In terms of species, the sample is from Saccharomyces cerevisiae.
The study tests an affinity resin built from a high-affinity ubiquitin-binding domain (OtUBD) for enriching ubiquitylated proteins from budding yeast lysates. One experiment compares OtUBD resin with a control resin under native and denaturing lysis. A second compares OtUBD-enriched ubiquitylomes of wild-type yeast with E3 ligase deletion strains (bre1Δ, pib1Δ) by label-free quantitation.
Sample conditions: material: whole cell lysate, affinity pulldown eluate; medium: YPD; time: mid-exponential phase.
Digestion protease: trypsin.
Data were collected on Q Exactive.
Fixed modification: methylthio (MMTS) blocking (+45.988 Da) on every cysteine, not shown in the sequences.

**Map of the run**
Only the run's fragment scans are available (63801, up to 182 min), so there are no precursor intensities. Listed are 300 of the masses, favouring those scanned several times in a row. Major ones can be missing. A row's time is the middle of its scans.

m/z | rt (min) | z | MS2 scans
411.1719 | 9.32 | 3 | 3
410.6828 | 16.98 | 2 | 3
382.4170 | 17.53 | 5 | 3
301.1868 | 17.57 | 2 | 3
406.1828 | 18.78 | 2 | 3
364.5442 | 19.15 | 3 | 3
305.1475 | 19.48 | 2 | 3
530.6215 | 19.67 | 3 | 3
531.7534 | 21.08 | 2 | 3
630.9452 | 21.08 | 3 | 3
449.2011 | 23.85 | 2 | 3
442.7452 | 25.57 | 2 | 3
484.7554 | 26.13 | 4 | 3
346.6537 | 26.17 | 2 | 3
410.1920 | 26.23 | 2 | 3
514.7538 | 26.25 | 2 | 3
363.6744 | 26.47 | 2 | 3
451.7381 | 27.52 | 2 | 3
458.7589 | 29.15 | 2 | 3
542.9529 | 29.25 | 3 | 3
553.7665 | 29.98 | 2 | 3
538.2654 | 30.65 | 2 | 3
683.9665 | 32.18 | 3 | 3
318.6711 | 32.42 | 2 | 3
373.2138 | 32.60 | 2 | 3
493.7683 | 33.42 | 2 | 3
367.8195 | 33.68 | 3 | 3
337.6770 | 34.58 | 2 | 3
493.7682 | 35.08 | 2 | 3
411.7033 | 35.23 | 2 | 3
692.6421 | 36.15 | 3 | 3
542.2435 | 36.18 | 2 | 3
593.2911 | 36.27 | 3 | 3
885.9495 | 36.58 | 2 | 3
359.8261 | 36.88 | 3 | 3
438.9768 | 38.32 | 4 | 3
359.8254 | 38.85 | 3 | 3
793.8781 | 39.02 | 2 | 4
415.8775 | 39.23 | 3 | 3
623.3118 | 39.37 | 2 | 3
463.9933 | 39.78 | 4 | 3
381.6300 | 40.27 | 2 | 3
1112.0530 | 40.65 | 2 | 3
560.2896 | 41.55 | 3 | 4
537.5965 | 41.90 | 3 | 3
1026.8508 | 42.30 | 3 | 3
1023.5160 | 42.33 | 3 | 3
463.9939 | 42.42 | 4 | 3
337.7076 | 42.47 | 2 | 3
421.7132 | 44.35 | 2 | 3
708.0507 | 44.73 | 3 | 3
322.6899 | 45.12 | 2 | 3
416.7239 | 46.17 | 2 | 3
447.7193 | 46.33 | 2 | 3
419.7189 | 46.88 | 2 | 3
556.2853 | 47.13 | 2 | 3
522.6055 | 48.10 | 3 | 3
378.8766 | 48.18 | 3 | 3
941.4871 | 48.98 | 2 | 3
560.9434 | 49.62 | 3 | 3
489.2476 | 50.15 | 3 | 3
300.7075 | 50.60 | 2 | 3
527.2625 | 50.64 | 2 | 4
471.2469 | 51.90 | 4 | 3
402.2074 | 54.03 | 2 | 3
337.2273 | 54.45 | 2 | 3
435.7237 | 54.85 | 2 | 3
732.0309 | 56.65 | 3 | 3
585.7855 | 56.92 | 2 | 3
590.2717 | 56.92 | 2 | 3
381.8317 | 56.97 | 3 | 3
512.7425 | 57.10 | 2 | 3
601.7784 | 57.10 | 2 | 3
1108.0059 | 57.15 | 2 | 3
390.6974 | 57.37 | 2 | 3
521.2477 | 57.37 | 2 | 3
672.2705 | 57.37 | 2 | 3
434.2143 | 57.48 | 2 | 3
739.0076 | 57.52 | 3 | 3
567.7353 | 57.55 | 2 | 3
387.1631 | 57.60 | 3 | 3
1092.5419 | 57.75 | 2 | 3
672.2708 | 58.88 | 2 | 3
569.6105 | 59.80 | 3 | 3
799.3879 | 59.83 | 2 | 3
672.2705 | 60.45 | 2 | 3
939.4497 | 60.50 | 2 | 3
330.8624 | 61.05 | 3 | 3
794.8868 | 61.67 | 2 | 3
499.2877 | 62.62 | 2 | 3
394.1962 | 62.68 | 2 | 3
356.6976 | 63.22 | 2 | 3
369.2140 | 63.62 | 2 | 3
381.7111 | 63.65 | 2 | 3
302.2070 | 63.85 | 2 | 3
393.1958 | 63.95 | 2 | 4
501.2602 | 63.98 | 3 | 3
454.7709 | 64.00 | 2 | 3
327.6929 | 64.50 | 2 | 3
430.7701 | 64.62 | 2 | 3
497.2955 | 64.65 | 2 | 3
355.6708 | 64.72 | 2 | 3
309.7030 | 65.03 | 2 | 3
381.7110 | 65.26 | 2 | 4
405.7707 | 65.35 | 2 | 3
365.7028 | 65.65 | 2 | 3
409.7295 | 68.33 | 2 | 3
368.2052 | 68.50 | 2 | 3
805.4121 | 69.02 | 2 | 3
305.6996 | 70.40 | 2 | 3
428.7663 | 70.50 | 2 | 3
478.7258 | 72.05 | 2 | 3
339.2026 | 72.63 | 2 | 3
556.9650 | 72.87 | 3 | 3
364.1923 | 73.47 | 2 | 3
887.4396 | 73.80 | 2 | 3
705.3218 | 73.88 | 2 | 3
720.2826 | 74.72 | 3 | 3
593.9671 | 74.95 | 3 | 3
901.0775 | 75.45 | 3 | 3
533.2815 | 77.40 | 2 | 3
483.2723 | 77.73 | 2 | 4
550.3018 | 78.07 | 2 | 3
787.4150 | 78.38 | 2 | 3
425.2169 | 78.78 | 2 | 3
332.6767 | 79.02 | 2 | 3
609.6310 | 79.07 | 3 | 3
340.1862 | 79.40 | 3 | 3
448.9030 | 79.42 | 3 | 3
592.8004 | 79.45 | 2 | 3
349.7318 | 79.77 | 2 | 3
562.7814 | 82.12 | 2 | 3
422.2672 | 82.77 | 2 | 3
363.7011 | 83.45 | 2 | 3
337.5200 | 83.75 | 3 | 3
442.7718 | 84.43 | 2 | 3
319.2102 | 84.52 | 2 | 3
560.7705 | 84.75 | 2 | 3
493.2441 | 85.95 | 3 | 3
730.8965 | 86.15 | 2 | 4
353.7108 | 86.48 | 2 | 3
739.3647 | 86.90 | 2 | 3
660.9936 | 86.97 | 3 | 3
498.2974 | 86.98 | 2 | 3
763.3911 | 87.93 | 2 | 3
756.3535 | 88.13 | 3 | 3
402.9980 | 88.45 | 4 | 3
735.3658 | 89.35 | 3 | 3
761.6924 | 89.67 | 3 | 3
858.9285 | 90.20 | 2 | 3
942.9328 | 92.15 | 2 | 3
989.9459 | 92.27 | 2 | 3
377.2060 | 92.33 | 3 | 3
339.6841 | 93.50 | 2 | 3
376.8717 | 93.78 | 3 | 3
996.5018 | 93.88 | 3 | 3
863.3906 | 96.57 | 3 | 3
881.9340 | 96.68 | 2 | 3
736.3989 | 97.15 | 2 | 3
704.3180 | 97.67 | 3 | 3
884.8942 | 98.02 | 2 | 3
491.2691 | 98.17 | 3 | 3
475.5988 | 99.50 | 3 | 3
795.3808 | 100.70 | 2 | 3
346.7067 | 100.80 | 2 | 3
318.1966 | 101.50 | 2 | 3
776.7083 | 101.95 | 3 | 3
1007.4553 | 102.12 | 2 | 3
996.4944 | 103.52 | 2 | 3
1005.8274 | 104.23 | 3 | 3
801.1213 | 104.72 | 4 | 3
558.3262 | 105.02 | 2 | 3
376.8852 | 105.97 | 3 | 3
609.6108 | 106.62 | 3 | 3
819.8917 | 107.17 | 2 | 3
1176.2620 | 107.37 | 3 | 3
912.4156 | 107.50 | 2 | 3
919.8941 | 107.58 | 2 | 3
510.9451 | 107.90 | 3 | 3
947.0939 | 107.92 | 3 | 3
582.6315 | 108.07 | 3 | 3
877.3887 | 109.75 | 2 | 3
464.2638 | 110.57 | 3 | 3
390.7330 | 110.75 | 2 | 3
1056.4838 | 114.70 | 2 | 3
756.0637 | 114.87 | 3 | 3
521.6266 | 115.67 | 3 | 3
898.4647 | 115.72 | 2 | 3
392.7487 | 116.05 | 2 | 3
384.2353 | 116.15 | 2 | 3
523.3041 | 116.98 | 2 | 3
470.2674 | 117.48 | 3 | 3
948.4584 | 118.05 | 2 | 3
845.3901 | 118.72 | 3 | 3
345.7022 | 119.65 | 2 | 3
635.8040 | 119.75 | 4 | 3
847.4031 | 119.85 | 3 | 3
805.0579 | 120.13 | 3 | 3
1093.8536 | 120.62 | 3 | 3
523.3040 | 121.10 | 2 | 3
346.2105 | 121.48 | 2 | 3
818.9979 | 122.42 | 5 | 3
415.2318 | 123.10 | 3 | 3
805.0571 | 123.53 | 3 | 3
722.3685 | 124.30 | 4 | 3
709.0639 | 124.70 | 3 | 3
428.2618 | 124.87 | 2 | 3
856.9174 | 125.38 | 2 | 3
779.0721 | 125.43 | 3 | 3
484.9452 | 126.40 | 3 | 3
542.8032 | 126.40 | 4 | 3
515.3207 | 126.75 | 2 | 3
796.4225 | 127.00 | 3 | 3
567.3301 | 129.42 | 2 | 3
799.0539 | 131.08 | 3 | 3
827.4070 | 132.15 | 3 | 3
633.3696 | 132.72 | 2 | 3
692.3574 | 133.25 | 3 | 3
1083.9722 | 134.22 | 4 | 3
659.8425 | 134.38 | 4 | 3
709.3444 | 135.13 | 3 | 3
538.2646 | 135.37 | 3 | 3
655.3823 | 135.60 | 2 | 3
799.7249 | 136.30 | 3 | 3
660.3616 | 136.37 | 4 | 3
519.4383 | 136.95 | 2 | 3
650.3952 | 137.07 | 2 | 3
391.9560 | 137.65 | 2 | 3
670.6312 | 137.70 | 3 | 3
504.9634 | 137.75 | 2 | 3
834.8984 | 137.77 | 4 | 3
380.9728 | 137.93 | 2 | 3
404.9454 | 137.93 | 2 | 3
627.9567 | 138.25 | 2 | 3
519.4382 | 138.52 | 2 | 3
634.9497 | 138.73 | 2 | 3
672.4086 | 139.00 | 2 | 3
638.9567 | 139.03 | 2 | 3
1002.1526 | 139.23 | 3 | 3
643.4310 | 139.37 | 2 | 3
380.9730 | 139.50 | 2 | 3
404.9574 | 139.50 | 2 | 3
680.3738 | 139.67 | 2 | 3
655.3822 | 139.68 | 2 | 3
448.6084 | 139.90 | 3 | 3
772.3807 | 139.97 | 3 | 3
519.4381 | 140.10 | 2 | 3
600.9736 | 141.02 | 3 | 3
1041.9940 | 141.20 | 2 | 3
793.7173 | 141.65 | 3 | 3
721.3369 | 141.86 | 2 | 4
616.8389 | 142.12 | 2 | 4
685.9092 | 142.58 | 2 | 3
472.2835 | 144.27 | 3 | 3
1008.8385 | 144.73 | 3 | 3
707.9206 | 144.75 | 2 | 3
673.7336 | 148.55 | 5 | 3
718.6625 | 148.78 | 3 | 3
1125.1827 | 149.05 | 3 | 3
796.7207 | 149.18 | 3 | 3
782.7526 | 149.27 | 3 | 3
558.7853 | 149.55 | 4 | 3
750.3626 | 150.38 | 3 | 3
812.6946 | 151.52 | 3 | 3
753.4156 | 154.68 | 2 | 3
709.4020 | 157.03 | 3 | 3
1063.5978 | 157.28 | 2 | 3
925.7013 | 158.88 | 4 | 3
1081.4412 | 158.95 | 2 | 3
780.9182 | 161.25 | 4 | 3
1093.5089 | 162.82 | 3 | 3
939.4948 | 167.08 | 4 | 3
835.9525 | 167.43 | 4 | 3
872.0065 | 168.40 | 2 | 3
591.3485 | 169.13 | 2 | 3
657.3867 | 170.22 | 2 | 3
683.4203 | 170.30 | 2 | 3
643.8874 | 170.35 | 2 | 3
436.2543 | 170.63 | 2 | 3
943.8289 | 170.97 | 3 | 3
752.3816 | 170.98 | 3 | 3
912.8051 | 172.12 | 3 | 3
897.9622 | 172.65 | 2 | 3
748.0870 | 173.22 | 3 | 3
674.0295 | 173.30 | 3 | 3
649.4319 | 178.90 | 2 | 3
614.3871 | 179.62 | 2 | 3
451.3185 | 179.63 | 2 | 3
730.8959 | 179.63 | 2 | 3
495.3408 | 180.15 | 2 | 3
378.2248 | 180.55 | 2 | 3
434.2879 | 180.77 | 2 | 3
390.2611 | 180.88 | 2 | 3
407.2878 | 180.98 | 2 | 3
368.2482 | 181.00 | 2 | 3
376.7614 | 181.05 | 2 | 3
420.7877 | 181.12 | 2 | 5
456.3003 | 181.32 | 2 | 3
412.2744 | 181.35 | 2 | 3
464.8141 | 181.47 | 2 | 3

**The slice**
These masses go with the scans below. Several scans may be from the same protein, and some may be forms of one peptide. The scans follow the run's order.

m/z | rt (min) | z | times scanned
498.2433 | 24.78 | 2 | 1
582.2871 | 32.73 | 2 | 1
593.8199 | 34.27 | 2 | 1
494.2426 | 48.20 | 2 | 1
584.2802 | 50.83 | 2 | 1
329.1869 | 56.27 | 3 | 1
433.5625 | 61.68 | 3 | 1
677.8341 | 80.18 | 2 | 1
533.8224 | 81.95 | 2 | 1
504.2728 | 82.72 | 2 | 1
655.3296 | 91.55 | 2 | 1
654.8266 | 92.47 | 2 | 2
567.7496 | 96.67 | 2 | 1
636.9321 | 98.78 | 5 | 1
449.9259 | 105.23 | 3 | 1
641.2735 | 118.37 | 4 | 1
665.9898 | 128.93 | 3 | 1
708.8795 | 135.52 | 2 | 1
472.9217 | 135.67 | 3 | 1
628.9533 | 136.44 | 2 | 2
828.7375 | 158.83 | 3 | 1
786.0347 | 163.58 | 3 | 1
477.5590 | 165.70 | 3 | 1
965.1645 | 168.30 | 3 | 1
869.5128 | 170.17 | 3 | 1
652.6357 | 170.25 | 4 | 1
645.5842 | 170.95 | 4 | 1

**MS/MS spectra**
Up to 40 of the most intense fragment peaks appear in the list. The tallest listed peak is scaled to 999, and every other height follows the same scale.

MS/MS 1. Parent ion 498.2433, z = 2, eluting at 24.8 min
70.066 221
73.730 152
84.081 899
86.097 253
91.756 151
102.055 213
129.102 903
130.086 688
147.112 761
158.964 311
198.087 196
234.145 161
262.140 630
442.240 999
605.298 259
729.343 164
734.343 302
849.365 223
Peptide call: RAVDYEDK, firm
Protein: Vacuolar transporter chaperone complex subunit 4 (VTC4, P47075)
Identified fragments: b4 at 442.240, y1-H2O at 129.102, imm. K-NH3 at 84.081, y1 at 147.112, y1-NH3 at 130.086, y2 at 262.140, b6 at 734.343, b5 at 605.298, b7 at 849.365, imm. E at 102.055

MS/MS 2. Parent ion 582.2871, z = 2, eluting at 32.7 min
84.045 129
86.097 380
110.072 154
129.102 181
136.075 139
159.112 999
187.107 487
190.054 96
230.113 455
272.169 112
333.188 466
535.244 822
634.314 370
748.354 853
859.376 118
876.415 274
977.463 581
Peptide call: SVTQNVSDGTR, firm
Protein: ATP-dependent permease MDL1, mitochondrial (MDL1, P33310)
Identified fragments: a2 at 159.112, y7 at 748.354, y5 at 535.244, y9 at 977.463, b2 at 187.107, y3 at 333.188, internal-TQ at 230.113, y6 at 634.314, y8 at 876.415, imm. Q-NH3 at 84.045

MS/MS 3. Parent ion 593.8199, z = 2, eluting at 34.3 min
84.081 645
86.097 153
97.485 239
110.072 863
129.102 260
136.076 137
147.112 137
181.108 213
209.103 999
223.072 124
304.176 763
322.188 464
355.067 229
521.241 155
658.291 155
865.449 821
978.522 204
Peptide call: HAIPHEGALNK, good
Protein: Flavin carrier protein 1 (FLC1, Q08967)
Identified fragments: b2 at 209.103, imm. H at 110.072, y8 at 865.449, b3-H2O at 304.176, imm. K-NH3 at 84.081, b3 at 322.188, y1-H2O at 129.102, a2 at 181.108, y9 at 978.522, imm. L/I at 86.097, y1 at 147.112

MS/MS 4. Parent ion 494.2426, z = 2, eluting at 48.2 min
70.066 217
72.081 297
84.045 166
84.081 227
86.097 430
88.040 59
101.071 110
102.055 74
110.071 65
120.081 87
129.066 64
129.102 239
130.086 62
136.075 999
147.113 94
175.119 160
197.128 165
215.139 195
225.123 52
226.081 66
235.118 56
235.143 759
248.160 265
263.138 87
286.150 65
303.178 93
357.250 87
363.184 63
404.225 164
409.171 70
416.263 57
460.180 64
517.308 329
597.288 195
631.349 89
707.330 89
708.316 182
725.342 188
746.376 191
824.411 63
Peptide call: YVQSFDTK, firm
Protein: Phospholipid-transporting ATPase accessory subunit CDC50 (CDC50, P25656)
Identified fragments: imm. Y at 136.075, a2 at 235.143, imm. V at 72.081, y2 at 248.160, y1-H2O at 129.102, imm. K-NH3 at 84.081, y5 at 597.288, y6 at 725.342, y6-NH3 at 708.316, imm. Q-NH3 at 84.045, imm. Q at 101.071, y1 at 147.113, y6-H2O at 707.330, b2 at 263.138, imm. F at 120.081, y3 at 363.184, y7 at 824.411, y1-NH3 at 130.086, imm. D at 88.040

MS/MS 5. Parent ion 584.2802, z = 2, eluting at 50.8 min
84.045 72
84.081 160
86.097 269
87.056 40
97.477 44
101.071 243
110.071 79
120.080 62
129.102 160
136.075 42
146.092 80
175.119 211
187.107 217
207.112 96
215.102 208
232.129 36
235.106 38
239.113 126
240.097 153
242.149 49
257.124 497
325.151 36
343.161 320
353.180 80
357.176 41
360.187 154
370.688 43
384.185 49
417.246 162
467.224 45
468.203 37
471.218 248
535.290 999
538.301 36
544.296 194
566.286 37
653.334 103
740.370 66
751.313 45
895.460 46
Peptide call: no confident match

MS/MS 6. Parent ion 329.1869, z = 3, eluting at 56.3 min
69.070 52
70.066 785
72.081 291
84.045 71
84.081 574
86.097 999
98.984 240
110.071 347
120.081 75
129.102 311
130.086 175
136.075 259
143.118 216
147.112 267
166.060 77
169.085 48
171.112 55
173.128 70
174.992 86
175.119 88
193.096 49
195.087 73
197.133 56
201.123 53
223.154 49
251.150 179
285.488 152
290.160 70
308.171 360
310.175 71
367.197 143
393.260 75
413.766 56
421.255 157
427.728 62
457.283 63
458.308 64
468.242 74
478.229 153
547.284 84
Peptide call: LHGLPTGYK, firm
Protein: GMP synthase [glutamine-hydrolyzing] (GUA1, P38625)
Identified fragments: imm. L/I at 86.097, imm. P at 70.066, imm. K-NH3 at 84.081, b3 at 308.171, imm. H at 110.071, y1-H2O at 129.102, y1 at 147.112, imm. Y at 136.075, internal-GL-CO at 143.118, b2 at 251.150, y1-NH3 at 130.086, b4 at 421.255, y3 at 367.197, y5-H2O at 547.284, a4 at 393.260, y4 at 468.242, internal-HG at 195.087, y2 at 310.175, b3-H2O at 290.160, y8-H2O++ at 427.728, internal-GL at 171.112, a2 at 223.154

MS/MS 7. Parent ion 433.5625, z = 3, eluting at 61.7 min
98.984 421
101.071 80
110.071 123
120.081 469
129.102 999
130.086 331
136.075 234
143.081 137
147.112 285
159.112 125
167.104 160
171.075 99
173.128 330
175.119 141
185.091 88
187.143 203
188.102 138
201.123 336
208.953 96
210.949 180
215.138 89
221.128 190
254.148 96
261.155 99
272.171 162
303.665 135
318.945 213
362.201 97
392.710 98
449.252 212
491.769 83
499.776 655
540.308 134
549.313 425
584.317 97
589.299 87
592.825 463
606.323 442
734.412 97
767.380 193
Peptide call: NTTTFKPFTNK, firm
Protein: Pre-rRNA-processing protein RIX1 (RIX1, P38883)
Identified fragments: y1-H2O at 129.102, imm. F at 120.081, y5 at 606.323, y1-NH3 at 130.086, y1 at 147.112, a2 at 188.102, y5++ at 303.665, y2 at 261.155, y3 at 362.201, y6 at 734.412, y5-NH3 at 589.299, y8++ at 491.769

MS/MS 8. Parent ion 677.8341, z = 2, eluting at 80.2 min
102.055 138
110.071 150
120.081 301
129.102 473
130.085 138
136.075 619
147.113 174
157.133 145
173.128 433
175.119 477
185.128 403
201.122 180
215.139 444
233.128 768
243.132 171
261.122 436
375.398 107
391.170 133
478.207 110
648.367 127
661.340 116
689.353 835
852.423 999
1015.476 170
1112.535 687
Peptide call: IEPYYGSLQER, firm
Protein: ATP-dependent helicase FUN30 (FUN30, P31380)
Identified fragments: y7 at 852.423, y6 at 689.353, internal-PY-CO at 233.128, y9 at 1112.535, imm. Y at 136.075, y1 at 175.119, a2 at 215.139, internal-PY at 261.122, internal-SL-CO at 173.128, internal-SL at 201.122, b2 at 243.132, y8 at 1015.476, imm. E at 102.055

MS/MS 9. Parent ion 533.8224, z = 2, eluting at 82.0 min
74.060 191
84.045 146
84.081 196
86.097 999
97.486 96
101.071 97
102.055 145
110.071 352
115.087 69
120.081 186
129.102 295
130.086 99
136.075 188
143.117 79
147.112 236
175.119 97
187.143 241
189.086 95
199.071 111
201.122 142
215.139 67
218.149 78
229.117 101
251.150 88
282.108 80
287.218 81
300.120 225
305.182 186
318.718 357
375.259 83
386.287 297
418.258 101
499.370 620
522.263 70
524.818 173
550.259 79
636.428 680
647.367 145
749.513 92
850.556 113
Peptide call: no reliable match

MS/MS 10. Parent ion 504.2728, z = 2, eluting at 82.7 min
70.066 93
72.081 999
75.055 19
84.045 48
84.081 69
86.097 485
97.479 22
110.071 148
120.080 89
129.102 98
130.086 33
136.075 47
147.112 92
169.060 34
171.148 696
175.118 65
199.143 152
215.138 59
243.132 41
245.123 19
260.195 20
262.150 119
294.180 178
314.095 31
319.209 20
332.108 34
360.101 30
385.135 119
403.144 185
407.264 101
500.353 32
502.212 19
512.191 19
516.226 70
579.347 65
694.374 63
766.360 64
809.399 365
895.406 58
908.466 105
Peptide call: VVDDTAIFK, firm
Protein: Pre-rRNA-processing protein RIX1 (RIX1, P38883)
Identified fragments: imm. V at 72.081, a2 at 171.148, imm. L/I at 86.097, y7 at 809.399, internal-DDTA at 403.144, y2 at 294.180, b2 at 199.143, y8 at 908.466, y3 at 407.264, y1-H2O at 129.102, y1 at 147.112, imm. F at 120.080, imm. K-NH3 at 84.081, y5 at 579.347, y6 at 694.374, internal-DDT at 332.108, y1-NH3 at 130.086, internal-DDT-H2O at 314.095

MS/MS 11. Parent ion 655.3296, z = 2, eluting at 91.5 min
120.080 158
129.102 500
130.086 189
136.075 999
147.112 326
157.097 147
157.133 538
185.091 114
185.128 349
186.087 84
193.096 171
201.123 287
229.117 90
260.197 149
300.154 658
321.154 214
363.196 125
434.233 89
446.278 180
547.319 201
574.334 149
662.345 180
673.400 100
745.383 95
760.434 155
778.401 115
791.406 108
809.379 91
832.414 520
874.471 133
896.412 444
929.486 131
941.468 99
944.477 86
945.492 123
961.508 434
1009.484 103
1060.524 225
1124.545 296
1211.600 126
Peptide call: AGGYSNSVQWIK, firm
Protein: Uncharacterized protein YOL098C (YOL098C, Q12496)
Identified fragments: imm. Y at 136.075, y1-H2O at 129.102, y8 at 961.508, y1 at 147.112, y1-NH3 at 130.086, y3 at 446.278, y6 at 760.434, y4 at 574.334, y2 at 260.197, y7 at 874.471, y5 at 673.400, y8-NH3 at 944.477, b3 at 186.087

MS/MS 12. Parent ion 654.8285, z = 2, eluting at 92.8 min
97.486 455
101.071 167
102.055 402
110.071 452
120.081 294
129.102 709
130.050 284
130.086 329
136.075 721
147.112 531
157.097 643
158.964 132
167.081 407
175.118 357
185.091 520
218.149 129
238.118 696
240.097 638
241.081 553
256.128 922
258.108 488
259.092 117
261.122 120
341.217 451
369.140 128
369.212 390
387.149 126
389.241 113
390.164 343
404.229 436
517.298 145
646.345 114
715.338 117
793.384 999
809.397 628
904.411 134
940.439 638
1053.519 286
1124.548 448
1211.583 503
Peptide call: PSALMYEQLEK, firm
Protein: Uncharacterized protein YOL098C (YOL098C, Q12496)
Identified fragments: b3 at 256.128, imm. Y at 136.075, y1-H2O at 129.102, b3-H2O at 238.118, a2 at 157.097, internal-EQ-H2O at 240.097, y7 at 940.439, y6 at 809.397, y1 at 147.112, b2 at 185.091, y10 at 1211.583, internal-EQ at 258.108, a4 at 341.217, y9 at 1124.548, b2-H2O at 167.081, imm. E at 102.055, b4 at 369.212, y1-NH3 at 130.086, y8 at 1053.519, imm. Q at 101.071, y4 at 517.298, y5 at 646.345, y3 at 389.241

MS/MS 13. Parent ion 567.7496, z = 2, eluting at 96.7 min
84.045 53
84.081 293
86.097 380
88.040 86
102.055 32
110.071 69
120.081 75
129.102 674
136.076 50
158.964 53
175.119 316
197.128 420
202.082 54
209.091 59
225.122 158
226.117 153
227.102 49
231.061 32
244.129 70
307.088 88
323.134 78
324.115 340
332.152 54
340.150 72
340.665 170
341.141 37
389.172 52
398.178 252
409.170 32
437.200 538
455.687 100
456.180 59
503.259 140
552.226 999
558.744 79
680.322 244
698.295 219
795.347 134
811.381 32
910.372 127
Peptide call: [Gln->pyro-Glu]-QLDDKDICR, firm
Protein: Vacuolar transporter chaperone complex subunit 4 (VTC4, P47075)
Identified fragments: y4 at 552.226, y3 at 437.200, a2 at 197.128, imm. L/I at 86.097, y2 at 324.115, y1 at 175.119, imm. K-NH3 at 84.081, y6++ at 398.178, y5 at 680.322, b6 at 698.295, y5++ at 340.665, b2 at 225.122, y6 at 795.347, y7 at 910.372, y7++ at 455.687, y2-NH3 at 307.088, imm. D at 88.040, p-H2O++ at 558.744, b3 at 340.150, internal-DK at 244.129, y5-NH3++ at 332.152, a1 at 84.045, y6-H2O++ at 389.172, b6-NH3++ at 341.141, b7 at 811.381, internal-DD at 231.061

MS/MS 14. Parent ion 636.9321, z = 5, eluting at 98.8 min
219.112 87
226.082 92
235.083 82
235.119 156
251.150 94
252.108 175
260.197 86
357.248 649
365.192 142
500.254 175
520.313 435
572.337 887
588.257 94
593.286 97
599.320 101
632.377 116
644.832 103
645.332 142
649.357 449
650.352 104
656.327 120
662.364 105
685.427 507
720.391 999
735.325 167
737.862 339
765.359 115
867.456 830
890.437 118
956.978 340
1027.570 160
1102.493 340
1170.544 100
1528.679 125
Peptide call: VPVGM[Oxidation]VYQLHKPLDLGEDGEVRDDINKK, tentative
Protein: Pre-rRNA-processing protein RIX1 (RIX1, P38883), if the peptide is right
Identified fragments: y17++ at 956.978, y13++ at 737.862, b5 at 500.254, y11++ isotope at 645.332, b8 at 890.437, y11++ at 644.832, b6 at 599.320
Probable co-eluting peptide: NHLHMSSHQLKNEESGEEDIFAEYPIK [z=5] - b2 at 252.108, y2 at 260.197, y3 at 357.248, b3 at 365.192, y4 at 520.313, y5 at 649.357, y6 at 720.391, y7 at 867.456

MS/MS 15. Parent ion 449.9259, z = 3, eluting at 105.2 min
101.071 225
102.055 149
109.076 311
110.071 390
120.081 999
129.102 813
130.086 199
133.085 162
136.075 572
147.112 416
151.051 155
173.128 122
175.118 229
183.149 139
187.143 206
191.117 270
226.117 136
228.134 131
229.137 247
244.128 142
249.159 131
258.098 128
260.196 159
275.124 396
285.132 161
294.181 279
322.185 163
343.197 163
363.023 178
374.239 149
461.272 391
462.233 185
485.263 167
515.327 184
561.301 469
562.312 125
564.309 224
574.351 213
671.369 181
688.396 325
Peptide call: AFKDVVNLSNLK, firm
Protein: Non-SCF-type F-box protein ROY1 (ROY1, Q04847)
Identified fragments: imm. F at 120.081, y1-H2O at 129.102, b5 at 561.301, y1 at 147.112, y4 at 461.272, y6 at 688.396, a2 at 191.117, y5 at 574.351, y1-NH3 at 130.086, b4 at 462.233, y6-NH3 at 671.369, internal-KDV at 343.197, y2 at 260.196, y3 at 374.239

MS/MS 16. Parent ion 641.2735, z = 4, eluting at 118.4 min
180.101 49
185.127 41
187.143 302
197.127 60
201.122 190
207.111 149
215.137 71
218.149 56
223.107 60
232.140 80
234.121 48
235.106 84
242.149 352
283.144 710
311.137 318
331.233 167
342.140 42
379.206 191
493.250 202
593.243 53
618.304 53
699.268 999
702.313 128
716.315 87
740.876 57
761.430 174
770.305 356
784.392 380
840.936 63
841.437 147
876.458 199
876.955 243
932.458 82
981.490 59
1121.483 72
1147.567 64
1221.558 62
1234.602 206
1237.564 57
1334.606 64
Peptide call: YFYSEKDHDFVVNM[Oxidation]AGCNFGR at M+1, good
Protein: Probable alpha-1,6-mannosyltransferase MNN10 (MNN10, P50108)
Identified fragments: y6 at 699.268, a2 at 283.144, y7 at 770.305, b2 at 311.137, y4 at 493.250, y3 at 379.206, b11++ at 716.315, y2 at 232.140, b9++ at 593.243

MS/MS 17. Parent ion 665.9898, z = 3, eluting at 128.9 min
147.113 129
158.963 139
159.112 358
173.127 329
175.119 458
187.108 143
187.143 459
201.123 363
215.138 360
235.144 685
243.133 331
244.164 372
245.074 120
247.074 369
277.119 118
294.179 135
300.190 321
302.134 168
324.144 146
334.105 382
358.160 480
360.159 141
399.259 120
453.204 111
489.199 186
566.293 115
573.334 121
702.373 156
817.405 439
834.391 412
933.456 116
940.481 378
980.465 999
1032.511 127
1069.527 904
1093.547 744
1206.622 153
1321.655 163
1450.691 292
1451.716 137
Peptide call: VSDMLEDIIYDENSKPK, firm
Protein: ATP-dependent helicase FUN30 (FUN30, P31380)
Identified fragments: y8 at 980.465, y9 at 1093.547, internal-LED at 358.160, y7 at 817.405, internal-SDM at 334.105, y2 at 244.164, a2 at 159.112, y12 at 1450.691, internal-DMLE at 489.199, b3 at 302.134, y11 at 1321.655, y6 at 702.373, y10 at 1206.622, b2 at 187.108, internal-DML at 360.159, y1 at 147.113, y5 at 573.334

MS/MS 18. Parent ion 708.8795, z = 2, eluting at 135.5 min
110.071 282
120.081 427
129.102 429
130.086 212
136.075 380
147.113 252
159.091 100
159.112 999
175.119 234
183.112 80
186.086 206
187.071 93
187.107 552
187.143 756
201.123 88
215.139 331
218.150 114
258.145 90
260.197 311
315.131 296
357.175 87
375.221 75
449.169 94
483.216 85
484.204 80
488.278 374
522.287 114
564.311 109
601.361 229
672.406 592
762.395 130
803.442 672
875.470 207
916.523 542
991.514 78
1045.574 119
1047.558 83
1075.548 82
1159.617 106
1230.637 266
Peptide call: SVANELMALGNVAK, firm
Protein: Flavin carrier protein 1 (FLC1, Q08967)
Identified fragments: a2 at 159.112, y8 at 803.442, y7 at 672.406, b2 at 187.107, y9 at 916.523, y1-H2O at 129.102, y5 at 488.278, internal-ANE at 315.131, y12 at 1230.637, y1 at 147.113, y6 at 601.361, y1-NH3 at 130.086, internal-AN at 186.086, y10 at 1045.574, y2 at 218.150, y11 at 1159.617, b3 at 258.145, y2-NH3 at 201.123, internal-NEL at 357.175, b5-H2O at 483.216, b5-NH3 at 484.204

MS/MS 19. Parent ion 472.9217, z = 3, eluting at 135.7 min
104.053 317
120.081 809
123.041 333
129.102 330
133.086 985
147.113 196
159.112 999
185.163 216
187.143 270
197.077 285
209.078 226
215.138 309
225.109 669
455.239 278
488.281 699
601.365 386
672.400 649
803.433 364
The same neutral mass as scan 18, at another charge and at about the same time. Shared peaks include scan 18's y1, y5, y6, y7 and y8.
Peptide call: SVANELMALGNVAK, good
Protein: Flavin carrier protein 1 (FLC1, Q08967)
Identified fragments: y3++ at 159.112, y5 at 488.281, y7 at 672.400, y6 at 601.365, y8 at 803.433, y1-H2O at 129.102, imm. M at 104.053, y1 at 147.113

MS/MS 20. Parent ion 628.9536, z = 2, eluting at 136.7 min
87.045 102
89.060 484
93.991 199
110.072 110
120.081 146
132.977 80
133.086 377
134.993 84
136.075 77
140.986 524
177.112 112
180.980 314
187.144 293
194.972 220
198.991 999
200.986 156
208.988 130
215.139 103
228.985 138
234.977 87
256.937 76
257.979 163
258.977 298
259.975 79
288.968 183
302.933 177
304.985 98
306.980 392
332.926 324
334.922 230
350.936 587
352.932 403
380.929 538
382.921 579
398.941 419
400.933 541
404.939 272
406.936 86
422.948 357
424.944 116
Peptide call: none found

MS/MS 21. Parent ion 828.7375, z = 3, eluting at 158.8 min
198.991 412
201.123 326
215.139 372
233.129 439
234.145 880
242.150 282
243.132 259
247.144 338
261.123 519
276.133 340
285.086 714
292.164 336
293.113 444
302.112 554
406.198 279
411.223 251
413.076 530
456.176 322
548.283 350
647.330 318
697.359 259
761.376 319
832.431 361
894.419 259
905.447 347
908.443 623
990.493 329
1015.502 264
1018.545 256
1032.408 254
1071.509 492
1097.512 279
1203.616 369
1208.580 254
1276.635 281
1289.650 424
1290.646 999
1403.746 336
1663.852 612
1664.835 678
Peptide call: KYYEIVAFFDHYFNGDQISK, good
Protein: Vacuolar transporter chaperone complex subunit 4 (VTC4, P47075)
Identified fragments: y2 at 234.145, y8 at 908.443, y9 at 1071.509, b2 at 292.164, internal-YYE at 456.176, y7 at 761.376, y6 at 647.330, b10 at 1276.635, internal-YEI at 406.198, y17++ at 1015.502, b5 at 697.359, y15++ at 894.419, y10 at 1208.580

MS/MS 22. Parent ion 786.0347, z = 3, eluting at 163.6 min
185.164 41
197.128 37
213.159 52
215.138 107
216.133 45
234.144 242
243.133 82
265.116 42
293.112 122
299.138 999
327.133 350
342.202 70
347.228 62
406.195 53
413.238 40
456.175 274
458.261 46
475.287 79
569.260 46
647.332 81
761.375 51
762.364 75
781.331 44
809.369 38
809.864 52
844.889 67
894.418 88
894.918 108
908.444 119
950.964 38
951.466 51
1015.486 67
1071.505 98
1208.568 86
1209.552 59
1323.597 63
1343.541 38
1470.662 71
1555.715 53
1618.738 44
Compared with scan 21, the neutral mass is about 128.11 Da lighter. Shared peaks include that scan's y2, y6, y7, y8, y9, y10, y15++ and y17++. Shifted by that mass: that scan's b5 to 569.260 (b4 here).
Peptide call: YYEIVAFFDHYFNGDQISK, firm
Protein: Vacuolar transporter chaperone complex subunit 4 (VTC4, P47075)
Identified fragments: a2 at 299.138, b2 at 327.133, b3 at 456.175, y2 at 234.144, internal-YE at 293.112, y8 at 908.444, y15++ isotope at 894.918, internal-EI-CO at 215.138, y9 at 1071.505, y15++ at 894.418, y10 at 1208.568, internal-EI at 243.133, y6 at 647.332, y4 at 475.287, y12 at 1470.662, internal-EIV at 342.202, y14++ at 844.889, y17++ at 1015.486, y11 at 1323.597, y3 at 347.228, internal-YEI at 406.195, internal-IV at 213.159, y13++ isotope at 809.864, y7 at 761.375, y16++ isotope at 951.466, y4-NH3 at 458.261, b4 at 569.260, y2-H2O at 216.133, internal-YE-CO at 265.116, internal-IV-CO at 185.164, internal-EIVA at 413.238, y13++ at 809.369, y16++ at 950.964

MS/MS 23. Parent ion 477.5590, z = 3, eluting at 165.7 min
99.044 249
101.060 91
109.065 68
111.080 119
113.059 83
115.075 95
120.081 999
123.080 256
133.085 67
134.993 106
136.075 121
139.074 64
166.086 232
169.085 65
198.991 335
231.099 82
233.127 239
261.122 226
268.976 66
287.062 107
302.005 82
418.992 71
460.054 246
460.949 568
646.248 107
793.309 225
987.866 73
Peptide call: HCPYVFIPYVF, good
Protein: Delta(24(24(1)))-sterol reductase ERG4 (ERG4, P25340)
Identified fragments: imm. F at 120.081, y1 at 166.086, b6 at 793.309, imm. Y at 136.075, b5 at 646.248, b2 at 287.062

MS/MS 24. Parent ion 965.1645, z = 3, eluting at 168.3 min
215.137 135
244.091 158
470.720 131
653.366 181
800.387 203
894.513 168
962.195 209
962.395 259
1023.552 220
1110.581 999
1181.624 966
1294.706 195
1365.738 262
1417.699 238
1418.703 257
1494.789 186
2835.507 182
Peptide call: EGKKPM[Oxidation]NEIENLEALASEIQYVMLK, good
Protein: Vacuolar transporter chaperone complex subunit 4 (VTC4, P47075)
Identified fragments: y9 at 1110.581, y10 at 1181.624, y12 at 1365.738, y8 at 1023.552, b14++ at 800.387, y11 at 1294.706, y13 at 1494.789, y5 at 653.366, y7 at 894.513, internal-NE at 244.091

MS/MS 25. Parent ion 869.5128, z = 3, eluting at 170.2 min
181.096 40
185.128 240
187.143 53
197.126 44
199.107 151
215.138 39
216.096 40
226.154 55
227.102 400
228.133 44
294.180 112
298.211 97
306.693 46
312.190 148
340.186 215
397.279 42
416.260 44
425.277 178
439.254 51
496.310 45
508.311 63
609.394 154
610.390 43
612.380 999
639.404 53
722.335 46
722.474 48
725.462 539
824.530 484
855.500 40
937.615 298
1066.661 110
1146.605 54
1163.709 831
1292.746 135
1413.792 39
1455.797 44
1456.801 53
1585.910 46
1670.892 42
Peptide call: AIIPTLITLSQYEPELVLPVLQR, firm
Protein: Pre-rRNA-processing protein RIX1 (RIX1, P38883)
Identified fragments: y5 at 612.380, y10 at 1163.709, y6 at 725.462, y7 at 824.530, internal-EP at 227.102, y8 at 937.615, b2 at 185.128, internal-PEL at 340.186, b6 at 609.394, internal-PT at 199.107, internal-IPT at 312.190, y11 at 1292.746, internal-IPT-H2O at 294.180, y9 at 1066.661, b3 at 298.211, internal-TL-CO at 187.143, internal-PTLITL at 639.404, internal-PELV at 439.254, b7 at 722.474, y5++ at 306.693, b5 at 496.310, y3 at 416.260, internal-PV at 197.126, y14 at 1670.892, internal-PT-H2O at 181.096, internal-SQ at 216.096, internal-TL at 215.138

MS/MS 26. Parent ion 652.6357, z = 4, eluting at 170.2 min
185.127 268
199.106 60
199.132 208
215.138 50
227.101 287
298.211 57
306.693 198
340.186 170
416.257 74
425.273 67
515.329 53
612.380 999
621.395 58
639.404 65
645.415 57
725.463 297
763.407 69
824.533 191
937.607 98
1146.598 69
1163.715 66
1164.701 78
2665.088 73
Peptide call: AIIPTLITLSQYEPELVLPVLQR at M+1, good
Protein: Pre-rRNA-processing protein RIX1 (RIX1, P38883)
Identified fragments: y5 at 612.380, y6 at 725.463, internal-EP at 227.101, b2 at 185.127, y5++ at 306.693, y7 at 824.533, internal-PEL at 340.186, y8 at 937.607, y3 at 416.257, internal-IIPT at 425.273, y10 at 1163.715, internal-PTLITL at 639.404, internal-PT at 199.106, b3 at 298.211, y4 at 515.329, internal-TL at 215.138

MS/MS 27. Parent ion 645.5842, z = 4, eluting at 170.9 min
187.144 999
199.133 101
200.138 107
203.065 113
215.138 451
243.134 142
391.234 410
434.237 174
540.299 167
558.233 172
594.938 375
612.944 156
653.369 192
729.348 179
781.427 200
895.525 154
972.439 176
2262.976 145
Peptide call: KPM[Oxidation]NEIENLEALASEIQYVMLK, tentative
Protein: Vacuolar transporter chaperone complex subunit 4 (VTC4, P47075), if the peptide is right
Identified fragments: y3 at 391.234, y6 at 781.427, y5 at 653.369, b6 at 729.348, b8 at 972.439

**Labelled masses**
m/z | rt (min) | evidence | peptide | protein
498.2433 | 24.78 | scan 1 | RAVDYEDK | VTC4
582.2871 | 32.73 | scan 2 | SVTQNVSDGTR | MDL1
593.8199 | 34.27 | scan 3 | HAIPHEGALNK | FLC1
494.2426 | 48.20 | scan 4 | YVQSFDTK | CDC50
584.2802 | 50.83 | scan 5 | unknown | -
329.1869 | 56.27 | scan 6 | LHGLPTGYK | GUA1
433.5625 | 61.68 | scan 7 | NTTTFKPFTNK | RIX1
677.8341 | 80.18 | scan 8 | IEPYYGSLQER | FUN30
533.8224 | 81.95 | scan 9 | unknown | -
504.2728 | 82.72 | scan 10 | VVDDTAIFK | RIX1
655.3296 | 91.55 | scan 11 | AGGYSNSVQWIK | YOL098C
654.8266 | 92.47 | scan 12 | PSALMYEQLEK | YOL098C
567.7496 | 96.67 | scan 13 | [Gln->pyro-Glu]-QLDDKDICR | VTC4
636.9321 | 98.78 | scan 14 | VPVGM[Oxidation]VYQLHKPLDLGEDGEVRDDINKK (uncertain) | RIX1, if the peptide is right
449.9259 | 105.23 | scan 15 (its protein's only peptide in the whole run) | AFKDVVNLSNLK | ROY1 (rests on one peptide)
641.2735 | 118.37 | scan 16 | YFYSEKDHDFVVNM[Oxidation]AGCNFGR at M+1 | MNN10
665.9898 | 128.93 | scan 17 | VSDMLEDIIYDENSKPK | FUN30
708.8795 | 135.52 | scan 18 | SVANELMALGNVAK | FLC1
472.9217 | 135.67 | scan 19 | SVANELMALGNVAK | FLC1
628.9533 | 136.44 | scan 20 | unknown | -
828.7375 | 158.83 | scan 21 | KYYEIVAFFDHYFNGDQISK | VTC4
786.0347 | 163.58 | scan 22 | YYEIVAFFDHYFNGDQISK | VTC4
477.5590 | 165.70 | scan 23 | HCPYVFIPYVF | ERG4
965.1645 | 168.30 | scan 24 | EGKKPM[Oxidation]NEIENLEALASEIQYVMLK | VTC4
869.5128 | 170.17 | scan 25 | AIIPTLITLSQYEPELVLPVLQR | RIX1
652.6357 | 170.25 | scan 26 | AIIPTLITLSQYEPELVLPVLQR at M+1 | RIX1
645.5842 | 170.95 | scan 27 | KPM[Oxidation]NEIENLEALASEIQYVMLK (uncertain) | VTC4, if the peptide is right

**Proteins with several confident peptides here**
- Scans 1, 13, 21, 22 and 24: 5 peptides of Vacuolar transporter chaperone complex subunit 4 (VTC4, P47075). These scans cover residues 324-348, 411-419, 575-594 and 689-696 of its 721 residues. Scan 27 may belong here too.
- Scans 3, 18 and 19: 2 peptides of Flavin carrier protein 1 (FLC1, Q08967). These scans cover residues 599-623 of its 793 residues.
- Scans 7, 10, 25 and 26: 3 peptides of Pre-rRNA-processing protein RIX1 (RIX1, P38883). These scans cover residues 148-170, 175-185 and 677-685 of its 763 residues. Scan 14 may belong here too.
- Scans 8 and 17: 2 peptides of ATP-dependent helicase FUN30 (FUN30, P31380). These scans cover residues 648-658 and 1111-1127 of its 1131 residues.
- Scans 11 and 12: 2 peptides of Uncharacterized protein YOL098C (YOL098C, Q12496). These scans cover residues 456-466 and 650-661 of its 1037 residues.